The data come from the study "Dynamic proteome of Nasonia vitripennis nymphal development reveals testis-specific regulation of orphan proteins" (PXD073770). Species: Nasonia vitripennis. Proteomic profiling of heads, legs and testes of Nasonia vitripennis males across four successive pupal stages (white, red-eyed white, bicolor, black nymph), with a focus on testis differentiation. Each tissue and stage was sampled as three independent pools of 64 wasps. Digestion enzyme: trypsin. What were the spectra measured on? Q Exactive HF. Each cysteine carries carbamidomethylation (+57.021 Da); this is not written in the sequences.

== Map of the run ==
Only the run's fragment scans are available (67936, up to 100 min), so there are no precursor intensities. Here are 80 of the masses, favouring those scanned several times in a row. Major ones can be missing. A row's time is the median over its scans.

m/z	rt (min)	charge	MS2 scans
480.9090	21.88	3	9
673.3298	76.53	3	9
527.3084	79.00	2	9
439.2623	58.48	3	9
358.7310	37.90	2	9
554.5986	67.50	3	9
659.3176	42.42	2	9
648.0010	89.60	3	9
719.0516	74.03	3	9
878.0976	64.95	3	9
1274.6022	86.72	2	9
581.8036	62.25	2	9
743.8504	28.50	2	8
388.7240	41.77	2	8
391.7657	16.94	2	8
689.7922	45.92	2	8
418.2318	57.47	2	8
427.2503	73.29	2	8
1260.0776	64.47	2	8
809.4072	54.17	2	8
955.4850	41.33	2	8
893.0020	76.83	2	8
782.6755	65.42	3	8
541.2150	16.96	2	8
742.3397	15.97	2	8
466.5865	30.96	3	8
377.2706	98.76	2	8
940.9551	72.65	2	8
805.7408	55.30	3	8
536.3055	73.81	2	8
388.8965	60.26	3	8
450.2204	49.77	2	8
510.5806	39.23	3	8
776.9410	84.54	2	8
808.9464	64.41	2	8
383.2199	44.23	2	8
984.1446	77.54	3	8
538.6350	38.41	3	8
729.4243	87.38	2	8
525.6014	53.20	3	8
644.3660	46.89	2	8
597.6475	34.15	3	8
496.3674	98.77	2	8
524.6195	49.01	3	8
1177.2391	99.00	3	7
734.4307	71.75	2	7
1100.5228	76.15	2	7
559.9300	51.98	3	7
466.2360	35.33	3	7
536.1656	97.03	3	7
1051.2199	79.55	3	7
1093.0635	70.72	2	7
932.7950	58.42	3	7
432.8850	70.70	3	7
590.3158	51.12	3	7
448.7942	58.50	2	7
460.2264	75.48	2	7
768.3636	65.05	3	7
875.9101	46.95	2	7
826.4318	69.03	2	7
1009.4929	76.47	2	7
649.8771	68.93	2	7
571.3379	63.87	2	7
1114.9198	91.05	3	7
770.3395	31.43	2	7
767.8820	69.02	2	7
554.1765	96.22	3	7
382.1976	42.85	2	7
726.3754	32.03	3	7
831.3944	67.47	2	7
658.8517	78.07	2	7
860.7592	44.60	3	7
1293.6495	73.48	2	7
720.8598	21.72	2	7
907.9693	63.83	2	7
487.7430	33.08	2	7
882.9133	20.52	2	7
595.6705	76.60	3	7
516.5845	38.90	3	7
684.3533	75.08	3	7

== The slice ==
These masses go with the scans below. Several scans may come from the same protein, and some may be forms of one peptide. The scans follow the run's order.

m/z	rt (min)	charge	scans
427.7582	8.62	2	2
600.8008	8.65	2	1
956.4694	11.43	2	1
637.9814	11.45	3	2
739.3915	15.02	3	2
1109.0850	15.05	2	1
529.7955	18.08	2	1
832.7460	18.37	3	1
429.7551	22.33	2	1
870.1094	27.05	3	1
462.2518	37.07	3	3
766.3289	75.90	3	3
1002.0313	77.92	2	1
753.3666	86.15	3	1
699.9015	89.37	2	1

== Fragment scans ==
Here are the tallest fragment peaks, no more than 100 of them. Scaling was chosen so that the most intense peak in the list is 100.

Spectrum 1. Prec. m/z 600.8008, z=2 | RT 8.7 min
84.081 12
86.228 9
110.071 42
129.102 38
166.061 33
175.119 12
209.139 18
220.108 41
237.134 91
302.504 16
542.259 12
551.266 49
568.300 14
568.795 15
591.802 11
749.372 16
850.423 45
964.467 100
Annotated peaks:
mz,ion
175.119,y1
749.372,y7
850.423,y8
964.467,y9
551.266,y10++
237.134,b2
542.259,y10-H2O++
209.139,a2
110.071,imm H
Peptide: VHNTSSAETVR
Certainty: 99%
From: DDB1- and CUL4-associated factor 1 (A0A7M7H9N5)

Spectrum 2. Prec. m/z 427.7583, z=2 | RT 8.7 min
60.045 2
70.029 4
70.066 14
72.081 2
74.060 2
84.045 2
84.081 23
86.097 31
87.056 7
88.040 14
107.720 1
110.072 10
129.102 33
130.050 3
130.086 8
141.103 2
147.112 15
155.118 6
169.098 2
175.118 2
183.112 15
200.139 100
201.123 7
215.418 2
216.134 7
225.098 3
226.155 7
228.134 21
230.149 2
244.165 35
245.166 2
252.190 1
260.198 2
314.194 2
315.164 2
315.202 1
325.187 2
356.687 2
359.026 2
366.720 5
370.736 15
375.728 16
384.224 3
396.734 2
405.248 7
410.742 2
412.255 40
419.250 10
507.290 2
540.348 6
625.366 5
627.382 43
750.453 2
Annotated peaks:
mz,ion
147.112,y1
244.165,y2
315.202,y3
412.255,y4
540.348,y5
627.382,y6
314.194,y6++
370.736,y7++
228.134,b2
315.164,b3
129.102,y1-H2O
130.086,y1-NH3
226.155,y2-H2O
87.056,a1
200.139,a2
141.103,int PA-CO
169.098,int PA
183.112,int LS-H2O
201.123,int LS
216.134,int SK
384.224,int SKPA
60.045,imm S
70.066,imm P
84.081,imm K-NH3
86.097,imm L/I
Peptide: NLSKPAPK
Certainty: 99%
From: Uncharacterized protein (100677997, A0A7M7IVL4)

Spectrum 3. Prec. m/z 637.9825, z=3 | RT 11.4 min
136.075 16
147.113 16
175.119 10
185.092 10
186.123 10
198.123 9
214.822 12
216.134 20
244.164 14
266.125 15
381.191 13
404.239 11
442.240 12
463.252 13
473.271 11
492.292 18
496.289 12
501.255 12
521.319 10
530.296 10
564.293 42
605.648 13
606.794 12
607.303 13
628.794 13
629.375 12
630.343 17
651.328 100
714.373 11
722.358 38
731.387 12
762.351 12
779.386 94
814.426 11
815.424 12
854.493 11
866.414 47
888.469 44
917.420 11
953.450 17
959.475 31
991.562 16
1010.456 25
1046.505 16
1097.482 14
Annotated peaks:
mz,ion
147.113,y1
463.252,y5
564.293,y6
651.328,y7
722.358,y8
779.386,y9
866.414,y10
953.450,y11
1010.456,y12
216.134,b2
473.271,b5
530.296,b6
714.373,b8
815.424,b9
959.475,b11
1046.505,b12
762.351,y9-NH3
381.191,y9-H2O++
198.123,b2-H2O
185.092,int PS
186.123,int KG
Peptide: SKGTVGPSTSGSSGASTSSAAK
Certainty: 99%
From: Uncharacterized protein (100677997, A0A7M7IVL4)

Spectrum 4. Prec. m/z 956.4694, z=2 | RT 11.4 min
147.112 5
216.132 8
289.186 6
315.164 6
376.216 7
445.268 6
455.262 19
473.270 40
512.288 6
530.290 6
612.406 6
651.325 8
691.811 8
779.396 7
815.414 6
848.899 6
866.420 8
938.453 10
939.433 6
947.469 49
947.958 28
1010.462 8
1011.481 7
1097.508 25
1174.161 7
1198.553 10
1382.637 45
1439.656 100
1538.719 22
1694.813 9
Same neutral mass as scan 3, at another charge and at about the same time. Recurring here: that scan's b5, b6, b9, y1, y7, y9, y10 and y12.
Annotated peaks:
mz,ion
147.112,y1
289.186,y3
376.216,y4
651.325,y7
779.396,y9
866.420,y10
1010.462,y12
1097.508,y13
1198.553,y14
1382.637,y16
691.811,y16++
1439.656,y17
1538.719,y18
848.899,y20++
216.132,b2
473.270,b5
530.290,b6
815.414,b9
455.262,b5-H2O
512.288,b6-H2O
947.469,prec-H2O++
947.958,prec-NH3++
315.164,int GTVG
Peptide: SKGTVGPSTSGSSGASTSSAAK
Certainty: 99%
From: Uncharacterized protein (100677997, A0A7M7IVL4)

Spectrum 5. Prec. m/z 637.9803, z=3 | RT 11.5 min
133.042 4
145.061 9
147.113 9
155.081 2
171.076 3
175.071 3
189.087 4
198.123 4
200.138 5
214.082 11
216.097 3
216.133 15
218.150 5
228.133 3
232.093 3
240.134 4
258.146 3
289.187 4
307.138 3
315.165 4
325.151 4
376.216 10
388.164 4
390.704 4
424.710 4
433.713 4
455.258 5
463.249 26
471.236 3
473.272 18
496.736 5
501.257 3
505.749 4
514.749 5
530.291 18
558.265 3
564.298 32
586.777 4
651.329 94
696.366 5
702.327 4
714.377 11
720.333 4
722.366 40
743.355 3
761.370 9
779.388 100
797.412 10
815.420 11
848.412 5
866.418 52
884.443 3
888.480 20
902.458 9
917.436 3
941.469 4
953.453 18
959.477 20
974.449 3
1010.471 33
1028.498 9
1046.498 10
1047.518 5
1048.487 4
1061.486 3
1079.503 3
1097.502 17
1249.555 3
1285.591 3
Same neutral mass as scan 4, in a different charge state and at about the same time. The peaks in common include that scan's y1, y3, y4, y7, y9, y10, y12 and y13.
Annotated peaks:
mz,ion
147.113,y1
218.150,y2
289.187,y3
376.216,y4
463.249,y5
564.298,y6
651.329,y7
722.366,y8
779.388,y9
866.418,y10
433.713,y10++
953.453,y11
1010.471,y12
1097.502,y13
1285.591,y15
720.333,y17++
216.133,b2
473.272,b5
530.291,b6
714.377,b8
815.420,b9
902.458,b10
959.477,b11
1046.498,b12
200.138,y2-H2O
761.370,y9-H2O
848.412,y10-H2O
424.710,y10-H2O++
496.736,y12-H2O++
1079.503,y13-H2O
198.123,b2-H2O
455.258,b5-H2O
228.133,b5-H2O++
696.366,b8-H2O
797.412,b9-H2O
884.443,b10-H2O
941.469,b11-H2O
471.236,b11-H2O++
1028.498,b12-H2O
514.749,b12-H2O++
558.265,b13-H2O++
586.777,b14-H2O++
145.061,int SG
155.081,int GP
171.076,int ST-H2O
175.071,int SS
189.087,int ST
214.082,int SGS-H2O
216.097,int SGA
232.093,int SGS
240.134,int GTV-H2O
258.146,int GTV
315.165,int GTVG
Peptide: SKGTVGPSTSGSSGASTSSAAK
Certainty: 99%
From: Uncharacterized protein (100677997, A0A7M7IVL4)

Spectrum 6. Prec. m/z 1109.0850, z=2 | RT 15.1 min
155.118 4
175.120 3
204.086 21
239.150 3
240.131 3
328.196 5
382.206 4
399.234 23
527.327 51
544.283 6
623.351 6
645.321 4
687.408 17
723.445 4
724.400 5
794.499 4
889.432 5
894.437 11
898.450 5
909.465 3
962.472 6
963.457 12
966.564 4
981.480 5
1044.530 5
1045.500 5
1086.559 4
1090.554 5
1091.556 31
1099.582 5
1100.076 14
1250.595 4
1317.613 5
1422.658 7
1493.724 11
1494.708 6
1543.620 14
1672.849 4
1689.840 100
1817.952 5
Annotated peaks:
mz,ion
175.120,y1
544.283,y5
645.321,y6
1250.595,y13
1422.658,y15
1493.724,y16
1689.840,y18
1817.952,y19
909.465,y19++
1044.530,y22++
328.196,b3
399.234,b4
527.327,b5
723.445,b7
794.499,b8
966.564,b10
1045.500,y11-NH3
239.150,b2-H2O
240.131,b2-NH3
382.206,b4-NH3
1099.582,prec-H2O++
1100.076,prec-NH3++
Peptide: KQAAKPVATASTSATASTPGQSR picked at isotope +1
Certainty: 90%
From: Uncharacterized protein (100677997, A0A7M7IVL4)

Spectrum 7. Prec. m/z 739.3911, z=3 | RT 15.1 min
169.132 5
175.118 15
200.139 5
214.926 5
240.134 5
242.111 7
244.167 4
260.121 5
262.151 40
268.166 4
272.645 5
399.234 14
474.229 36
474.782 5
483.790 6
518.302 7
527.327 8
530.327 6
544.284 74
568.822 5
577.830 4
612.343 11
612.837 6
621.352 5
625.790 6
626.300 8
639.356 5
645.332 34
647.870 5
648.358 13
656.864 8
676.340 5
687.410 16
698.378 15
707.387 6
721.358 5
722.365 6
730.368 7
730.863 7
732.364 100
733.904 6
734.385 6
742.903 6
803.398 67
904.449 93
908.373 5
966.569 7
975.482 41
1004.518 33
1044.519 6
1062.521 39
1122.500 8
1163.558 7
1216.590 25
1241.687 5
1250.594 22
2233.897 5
Annotated peaks:
mz,ion
175.118,y1
262.151,y2
544.284,y5
272.645,y5++
645.332,y6
732.364,y7
803.398,y8
904.449,y9
975.482,y10
1062.521,y11
1163.558,y12
1250.594,y13
399.234,b4
527.327,b5
966.569,b10
483.790,b10++
577.830,b12++
1241.687,b13
621.352,b13++
656.864,b14++
707.387,b15++
742.903,b16++
240.134,b2-NH3
474.782,b10-H2O++
518.302,b11-H2O++
568.822,b12-H2O++
612.343,b13-H2O++
612.837,b13-NH3++
648.358,b14-NH3++
698.378,b15-H2O++
733.904,b16-H2O++
734.385,b16-NH3++
200.139,int AK
268.166,int PVA
Peptide: KQAAKPVATASTSATASTPGQSR
Certainty: 99%
From: Uncharacterized protein (100677997, A0A7M7IVL4)

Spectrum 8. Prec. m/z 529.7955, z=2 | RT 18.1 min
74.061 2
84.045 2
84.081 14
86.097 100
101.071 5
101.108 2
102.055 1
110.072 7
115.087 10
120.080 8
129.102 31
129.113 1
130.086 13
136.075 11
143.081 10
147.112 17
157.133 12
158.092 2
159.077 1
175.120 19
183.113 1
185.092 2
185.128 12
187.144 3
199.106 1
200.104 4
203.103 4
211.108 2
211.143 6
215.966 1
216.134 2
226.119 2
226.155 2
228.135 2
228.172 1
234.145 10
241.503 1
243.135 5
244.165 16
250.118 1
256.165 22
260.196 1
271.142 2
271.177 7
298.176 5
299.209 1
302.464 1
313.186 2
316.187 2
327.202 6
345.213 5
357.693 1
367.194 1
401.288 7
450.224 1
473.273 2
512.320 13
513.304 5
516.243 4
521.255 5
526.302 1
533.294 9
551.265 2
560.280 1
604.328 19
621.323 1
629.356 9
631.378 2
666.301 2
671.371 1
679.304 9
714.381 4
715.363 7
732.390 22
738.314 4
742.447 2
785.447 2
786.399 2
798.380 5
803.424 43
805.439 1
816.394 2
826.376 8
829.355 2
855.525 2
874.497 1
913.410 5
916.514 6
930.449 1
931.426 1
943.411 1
Annotated peaks:
mz,ion
147.112,y1
244.165,y2
345.213,y3
533.294,y5
604.328,y6
732.390,y7
803.424,y8
916.514,y9
143.081,b2
256.165,b3
327.202,b4
526.302,b6
714.381,b8
129.102,y1-H2O
130.086,y1-NH3
226.155,y2-H2O
715.363,y7-NH3
357.693,y7-H2O++
786.399,y8-NH3
115.087,a2
228.172,a3
299.209,a4
157.133,int AI-CO
159.077,int AS
185.092,int TT-H2O
185.128,int AI
199.106,int TP
200.104,int AQ
203.103,int TT
313.186,int IAQ
74.061,imm T
84.045,imm Q-NH3
84.081,imm K-NH3
86.097,imm L/I
101.071,imm Q
101.108,imm K
Peptide: AAIAQASTTPK
Certainty: 99%
From: Uncharacterized protein (100677997, A0A7M7IVL4)

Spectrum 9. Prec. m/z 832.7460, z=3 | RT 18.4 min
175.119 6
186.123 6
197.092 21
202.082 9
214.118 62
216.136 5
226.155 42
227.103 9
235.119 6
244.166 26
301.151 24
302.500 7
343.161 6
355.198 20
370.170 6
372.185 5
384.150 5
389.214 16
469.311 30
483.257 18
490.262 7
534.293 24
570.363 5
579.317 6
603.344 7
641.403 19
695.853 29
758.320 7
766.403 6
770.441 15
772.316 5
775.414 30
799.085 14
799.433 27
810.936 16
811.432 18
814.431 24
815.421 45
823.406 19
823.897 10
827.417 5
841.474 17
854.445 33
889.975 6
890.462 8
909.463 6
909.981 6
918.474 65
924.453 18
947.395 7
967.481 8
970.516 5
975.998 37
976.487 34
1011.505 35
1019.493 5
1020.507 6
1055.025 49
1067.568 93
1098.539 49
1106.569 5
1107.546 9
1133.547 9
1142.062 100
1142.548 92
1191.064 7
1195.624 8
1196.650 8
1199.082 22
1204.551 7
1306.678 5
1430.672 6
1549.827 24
Annotated peaks:
mz,ion
244.166,y2
469.311,y4
570.363,y5
641.403,y6
770.441,y7
841.474,y8
970.516,y9
1067.568,y10
534.293,y10++
1195.624,y11
1549.827,y14
775.414,y14++
810.936,y15++
854.445,y16++
889.975,y17++
918.474,y18++
975.998,y19++
1011.505,y20++
1055.025,y21++
1098.539,y22++
1142.062,y23++
1199.082,y24++
214.118,b2
301.151,b3
947.395,b11
226.155,y2-H2O
1306.678,y12-NH3
766.403,y14-H2O++
909.463,y18-H2O++
909.981,y18-NH3++
967.481,y19-NH3++
1133.547,y23-NH3++
197.092,b2-NH3
370.170,b4-H2O
772.316,b9-NH3
186.123,a2
202.082,int NS
227.103,int PE
355.198,int PEK
483.257,int PEKQ
811.432,y15++ M+1
Peptide: VNSSSADGASAPEKQPEAEATPKPK
Certainty: 99%
From: Uncharacterized protein (100677997, A0A7M7IVL4)

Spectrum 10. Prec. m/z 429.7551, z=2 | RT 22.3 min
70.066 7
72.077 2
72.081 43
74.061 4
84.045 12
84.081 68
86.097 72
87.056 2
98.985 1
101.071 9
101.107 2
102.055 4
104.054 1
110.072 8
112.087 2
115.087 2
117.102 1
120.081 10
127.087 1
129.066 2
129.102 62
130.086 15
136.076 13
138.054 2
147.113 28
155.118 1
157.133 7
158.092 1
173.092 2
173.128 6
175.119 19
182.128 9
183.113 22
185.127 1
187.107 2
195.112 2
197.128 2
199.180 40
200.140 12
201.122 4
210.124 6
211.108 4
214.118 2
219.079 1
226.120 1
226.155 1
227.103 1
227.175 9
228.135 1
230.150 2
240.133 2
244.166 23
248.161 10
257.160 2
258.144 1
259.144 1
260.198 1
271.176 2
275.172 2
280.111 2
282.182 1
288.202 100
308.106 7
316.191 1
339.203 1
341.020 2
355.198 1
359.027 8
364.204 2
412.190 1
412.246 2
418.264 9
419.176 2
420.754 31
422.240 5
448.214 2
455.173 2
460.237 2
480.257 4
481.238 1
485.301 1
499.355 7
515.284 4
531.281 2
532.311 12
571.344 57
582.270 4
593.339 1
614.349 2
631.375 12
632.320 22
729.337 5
Annotated peaks: none made
Peptide: unidentified

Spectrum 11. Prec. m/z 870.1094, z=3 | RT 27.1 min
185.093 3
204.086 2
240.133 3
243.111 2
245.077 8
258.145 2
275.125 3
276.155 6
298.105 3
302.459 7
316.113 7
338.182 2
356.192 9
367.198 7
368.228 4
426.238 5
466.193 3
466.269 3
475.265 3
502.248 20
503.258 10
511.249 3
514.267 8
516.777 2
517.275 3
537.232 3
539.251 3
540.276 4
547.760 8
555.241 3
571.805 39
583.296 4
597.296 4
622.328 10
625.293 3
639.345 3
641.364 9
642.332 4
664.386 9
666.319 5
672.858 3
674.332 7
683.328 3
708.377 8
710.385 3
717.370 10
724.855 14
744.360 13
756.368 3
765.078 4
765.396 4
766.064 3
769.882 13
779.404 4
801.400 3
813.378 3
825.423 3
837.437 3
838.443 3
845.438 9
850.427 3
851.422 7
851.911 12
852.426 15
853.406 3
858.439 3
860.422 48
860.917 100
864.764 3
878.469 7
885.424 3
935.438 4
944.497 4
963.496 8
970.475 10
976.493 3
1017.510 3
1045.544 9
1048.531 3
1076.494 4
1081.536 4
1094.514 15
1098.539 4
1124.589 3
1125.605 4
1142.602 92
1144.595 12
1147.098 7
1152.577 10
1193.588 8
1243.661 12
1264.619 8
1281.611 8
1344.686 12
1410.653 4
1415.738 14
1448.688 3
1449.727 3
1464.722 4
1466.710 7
Annotated peaks:
mz,ion
276.155,y2
502.248,y4
717.370,y6
845.438,y7
944.497,y8
1045.544,y9
1142.602,y10
571.805,y10++
1243.661,y11
622.328,y11++
1344.686,y12
672.858,y12++
1415.738,y13
708.377,y13++
963.496,y18++
1147.098,y22++
765.078,y22+++
245.077,b2
316.113,b3
555.241,b6
683.328,b7
1094.514,b11
547.760,b11++
1193.588,b12
597.296,b12++
1264.619,b13
1466.710,b15
258.145,y2-H2O
514.267,y9-H2O++
1124.589,y10-H2O
298.105,b3-H2O
466.193,b5-H2O
537.232,b6-H2O
666.319,b7-NH3
1076.494,b11-H2O
539.251,b11-NH3++
674.332,b14-H2O++
1448.688,b15-H2O
724.855,b15-H2O++
240.133,int APA
368.228,int PAAK
426.238,int PTVQ
511.249,int PDQAV
641.364,int PTVQSK
Peptide: EDAPAAKPDQAVATTPTVQSKPEEK
Certainty: 99%
From: Uncharacterized protein (100677997, A0A7M7IVL4)

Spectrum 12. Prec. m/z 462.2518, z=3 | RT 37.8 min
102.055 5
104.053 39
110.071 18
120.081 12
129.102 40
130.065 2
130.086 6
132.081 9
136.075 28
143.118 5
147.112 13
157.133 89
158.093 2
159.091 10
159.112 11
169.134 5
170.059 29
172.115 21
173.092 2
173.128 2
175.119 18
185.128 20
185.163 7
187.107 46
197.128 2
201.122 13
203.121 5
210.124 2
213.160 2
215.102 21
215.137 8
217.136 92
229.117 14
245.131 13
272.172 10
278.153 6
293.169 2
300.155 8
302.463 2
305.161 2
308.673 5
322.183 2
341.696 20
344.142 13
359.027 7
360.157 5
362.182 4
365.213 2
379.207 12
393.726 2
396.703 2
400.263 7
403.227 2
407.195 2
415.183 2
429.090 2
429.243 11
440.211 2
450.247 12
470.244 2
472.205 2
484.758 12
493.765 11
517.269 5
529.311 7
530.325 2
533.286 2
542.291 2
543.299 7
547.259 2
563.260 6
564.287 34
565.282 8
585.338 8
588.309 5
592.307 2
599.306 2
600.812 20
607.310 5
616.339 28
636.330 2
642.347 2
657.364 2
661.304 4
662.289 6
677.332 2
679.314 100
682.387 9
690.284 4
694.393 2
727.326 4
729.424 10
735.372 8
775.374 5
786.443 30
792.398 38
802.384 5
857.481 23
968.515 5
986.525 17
Annotated peaks:
mz,ion
175.119,y1
272.172,y2
400.263,y3
529.311,y4
616.339,y5
308.673,y5++
729.424,y6
365.213,y6++
786.443,y7
393.726,y7++
857.481,y8
429.243,y8++
986.525,y9
493.765,y9++
543.299,y10++
600.812,y11++
185.128,b2
300.155,b3
599.306,b6
158.093,y1-NH3
968.515,y9-H2O
484.758,y9-H2O++
592.307,y11-NH3++
157.133,a2
344.142,int DVE
415.183,int DVEA
102.055,imm E
Peptide: AIDVEAGLSEKPR
Certainty: 99%
From: Uncharacterized protein (100677997, A0A7M7IVL4)
Probably mixed in: MLDNAGFR [z=2] - b2 245.131, b3 360.157, y3 379.207, y4 450.247, y5 564.287, y6 679.314, y7 792.398

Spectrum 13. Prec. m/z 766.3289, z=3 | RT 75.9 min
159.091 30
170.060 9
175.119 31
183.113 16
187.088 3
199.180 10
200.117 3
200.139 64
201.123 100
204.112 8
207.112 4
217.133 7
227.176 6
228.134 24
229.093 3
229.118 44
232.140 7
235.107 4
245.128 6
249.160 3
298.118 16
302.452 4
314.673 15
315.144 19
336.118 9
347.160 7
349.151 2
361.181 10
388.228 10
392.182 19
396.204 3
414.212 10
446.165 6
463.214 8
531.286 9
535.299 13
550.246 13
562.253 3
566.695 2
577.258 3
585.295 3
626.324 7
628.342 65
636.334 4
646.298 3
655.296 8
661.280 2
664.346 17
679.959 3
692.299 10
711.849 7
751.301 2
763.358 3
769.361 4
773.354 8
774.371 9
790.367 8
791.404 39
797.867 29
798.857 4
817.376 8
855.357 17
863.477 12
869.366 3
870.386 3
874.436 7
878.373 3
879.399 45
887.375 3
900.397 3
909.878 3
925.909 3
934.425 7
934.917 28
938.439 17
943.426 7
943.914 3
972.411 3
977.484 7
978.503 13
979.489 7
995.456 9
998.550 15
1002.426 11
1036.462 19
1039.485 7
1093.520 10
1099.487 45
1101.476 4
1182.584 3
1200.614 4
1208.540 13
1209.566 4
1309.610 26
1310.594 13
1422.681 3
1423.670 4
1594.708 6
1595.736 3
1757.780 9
Annotated peaks: none made
Peptide: none found

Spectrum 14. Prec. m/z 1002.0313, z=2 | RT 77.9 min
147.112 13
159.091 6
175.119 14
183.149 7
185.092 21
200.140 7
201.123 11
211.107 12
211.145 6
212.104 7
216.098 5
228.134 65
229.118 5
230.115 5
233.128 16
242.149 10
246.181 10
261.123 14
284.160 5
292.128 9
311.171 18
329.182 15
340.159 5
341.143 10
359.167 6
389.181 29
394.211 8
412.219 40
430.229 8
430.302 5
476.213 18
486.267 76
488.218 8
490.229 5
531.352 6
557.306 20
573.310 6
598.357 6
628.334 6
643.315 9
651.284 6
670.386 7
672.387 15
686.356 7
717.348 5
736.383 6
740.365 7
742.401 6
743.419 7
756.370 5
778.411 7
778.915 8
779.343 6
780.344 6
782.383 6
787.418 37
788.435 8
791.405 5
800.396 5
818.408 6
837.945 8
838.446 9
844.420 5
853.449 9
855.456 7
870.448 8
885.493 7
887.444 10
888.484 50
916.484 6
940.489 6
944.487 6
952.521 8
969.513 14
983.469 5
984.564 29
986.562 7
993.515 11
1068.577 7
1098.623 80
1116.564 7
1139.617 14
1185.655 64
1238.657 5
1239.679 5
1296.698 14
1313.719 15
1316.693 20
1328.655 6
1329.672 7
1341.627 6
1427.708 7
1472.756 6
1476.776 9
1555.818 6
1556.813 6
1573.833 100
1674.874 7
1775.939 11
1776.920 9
Annotated peaks:
mz,ion
147.112,y1
246.181,y2
430.302,y4
531.352,y5
888.484,y8
1098.623,y10
1185.655,y11
1313.719,y12
1476.776,y13
1573.833,y14
787.418,y14++
1674.874,y15
837.945,y15++
1775.939,y16
228.134,b2
329.182,b3
430.229,b4
818.408,b7
1296.698,y12-NH3
1555.818,y14-H2O
1556.813,y14-NH3
778.411,y14-H2O++
778.915,y14-NH3++
211.107,b2-NH3
311.171,b3-H2O
412.219,b4-H2O
800.396,b7-H2O
200.140,a2
993.515,prec-NH3++
183.149,int PL-CO
185.092,int SP
211.145,int PL
212.104,int QT-H2O
216.098,int QS
230.115,int QT
233.128,int PY-CO
261.123,int PY
292.128,int YQ
389.181,int PYQ
476.213,int PYQS
490.229,int TPYQ
643.315,int PEMTAI
686.356,int PYQSPL
838.446,y15++ M+1
Peptide: VQTTPYQSPLPEMTAIVK
Certainty: 99%
From: Uncharacterized protein (100677997, A0A7M7IVL4)
Probably mixed in: LQAPPHQLVPFNEYQVAVNNALAPGGQK [z=3] - b2 242.149, y5 486.267, y6 557.306, y7 670.386, b8 885.493, y10 969.513, b9 984.564, y11 1068.577, y12 1139.617

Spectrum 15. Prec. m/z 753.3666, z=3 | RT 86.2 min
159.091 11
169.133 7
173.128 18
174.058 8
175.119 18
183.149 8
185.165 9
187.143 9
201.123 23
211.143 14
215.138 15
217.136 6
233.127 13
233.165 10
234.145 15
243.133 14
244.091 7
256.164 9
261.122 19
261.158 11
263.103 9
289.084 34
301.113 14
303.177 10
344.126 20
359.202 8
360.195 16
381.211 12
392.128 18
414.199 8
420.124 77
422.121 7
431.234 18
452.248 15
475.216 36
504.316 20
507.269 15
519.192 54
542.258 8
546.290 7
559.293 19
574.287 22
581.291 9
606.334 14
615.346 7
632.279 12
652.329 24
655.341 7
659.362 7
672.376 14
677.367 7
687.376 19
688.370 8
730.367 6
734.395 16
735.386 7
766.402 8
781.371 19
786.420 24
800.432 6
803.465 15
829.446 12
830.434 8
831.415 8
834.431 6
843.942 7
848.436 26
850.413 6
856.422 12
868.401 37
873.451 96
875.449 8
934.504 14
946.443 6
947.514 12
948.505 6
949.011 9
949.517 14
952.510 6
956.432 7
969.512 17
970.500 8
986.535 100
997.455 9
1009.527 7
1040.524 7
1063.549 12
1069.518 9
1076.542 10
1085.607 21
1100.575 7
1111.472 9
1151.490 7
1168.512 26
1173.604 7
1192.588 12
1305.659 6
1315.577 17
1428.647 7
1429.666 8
Annotated peaks: none made
Peptide: unknown

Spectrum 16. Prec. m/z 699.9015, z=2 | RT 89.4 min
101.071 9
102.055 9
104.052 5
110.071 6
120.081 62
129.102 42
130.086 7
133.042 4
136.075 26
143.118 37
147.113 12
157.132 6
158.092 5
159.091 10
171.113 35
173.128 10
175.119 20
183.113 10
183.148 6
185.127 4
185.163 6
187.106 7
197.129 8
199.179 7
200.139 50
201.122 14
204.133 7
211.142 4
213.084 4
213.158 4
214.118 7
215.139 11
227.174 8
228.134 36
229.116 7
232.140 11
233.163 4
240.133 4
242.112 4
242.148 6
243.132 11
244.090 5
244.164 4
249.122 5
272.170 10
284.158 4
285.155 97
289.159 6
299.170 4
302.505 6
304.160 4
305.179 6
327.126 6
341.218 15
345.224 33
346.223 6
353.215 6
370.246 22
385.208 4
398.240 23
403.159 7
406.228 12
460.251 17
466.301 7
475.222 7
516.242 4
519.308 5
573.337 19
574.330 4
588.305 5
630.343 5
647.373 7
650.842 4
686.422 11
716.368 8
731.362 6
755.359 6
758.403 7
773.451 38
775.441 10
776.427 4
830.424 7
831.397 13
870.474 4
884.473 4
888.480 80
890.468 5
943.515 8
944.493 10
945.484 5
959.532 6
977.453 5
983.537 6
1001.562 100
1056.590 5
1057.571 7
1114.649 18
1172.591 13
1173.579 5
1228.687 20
Annotated peaks:
mz,ion
175.119,y1
232.140,y2
345.224,y3
460.251,y4
573.337,y5
686.422,y6
773.451,y7
888.480,y8
1001.562,y9
1114.649,y10
1228.687,y11
171.113,b2
285.155,b3
398.240,b4
158.092,y1-NH3
870.474,y8-H2O
143.118,a2
370.246,a4
173.128,int SL-CO
183.113,int SL-H2O
199.179,int IL-CO
200.139,int NI-CO
201.122,int SL
214.118,int VN
227.174,int IL
228.134,int NI
229.116,int LD
341.218,int NIL
Peptide: AVNILDSLLDLGR
Certainty: 99%
From: Amino acid transporter (100113834, A0A7M7HIL2)

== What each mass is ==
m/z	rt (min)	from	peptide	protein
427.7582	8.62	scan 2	NLSKPAPK	Uncharacterized protein (A0A7M7IVL4)
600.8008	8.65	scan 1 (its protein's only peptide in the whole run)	VHNTSSAETVR	DDB1- and CUL4-associated factor 1 (A0A7M7H9N5) (rests on one peptide)
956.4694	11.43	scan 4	SKGTVGPSTSGSSGASTSSAAK	Uncharacterized protein (A0A7M7IVL4)
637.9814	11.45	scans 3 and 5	SKGTVGPSTSGSSGASTSSAAK	Uncharacterized protein (A0A7M7IVL4)
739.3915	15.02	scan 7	KQAAKPVATASTSATASTPGQSR	Uncharacterized protein (A0A7M7IVL4)
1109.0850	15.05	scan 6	KQAAKPVATASTSATASTPGQSR picked at isotope +1	Uncharacterized protein (A0A7M7IVL4)
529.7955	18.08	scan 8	AAIAQASTTPK	Uncharacterized protein (A0A7M7IVL4)
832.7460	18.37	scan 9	VNSSSADGASAPEKQPEAEATPKPK	Uncharacterized protein (A0A7M7IVL4)
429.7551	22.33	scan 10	unassigned	-
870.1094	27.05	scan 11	EDAPAAKPDQAVATTPTVQSKPEEK	Uncharacterized protein (A0A7M7IVL4)
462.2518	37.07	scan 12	AIDVEAGLSEKPR	Uncharacterized protein (A0A7M7IVL4)
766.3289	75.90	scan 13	unassigned	-
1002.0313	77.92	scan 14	VQTTPYQSPLPEMTAIVK	Uncharacterized protein (A0A7M7IVL4)
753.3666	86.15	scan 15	unassigned	-
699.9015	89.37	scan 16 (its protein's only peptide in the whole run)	AVNILDSLLDLGR	Amino acid transporter (A0A7M7HIL2) (rests on one peptide)

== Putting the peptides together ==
- Scans 2, 3, 4, 5, 6, 7, 8, 9, 11, 12 and 14: 8 peptides of Uncharacterized protein (100677997, A0A7M7IVL4). These scans cover residues 270-319, 447-472, 571-583, 676-686, 698-719 and 737-759 of its 816 residues.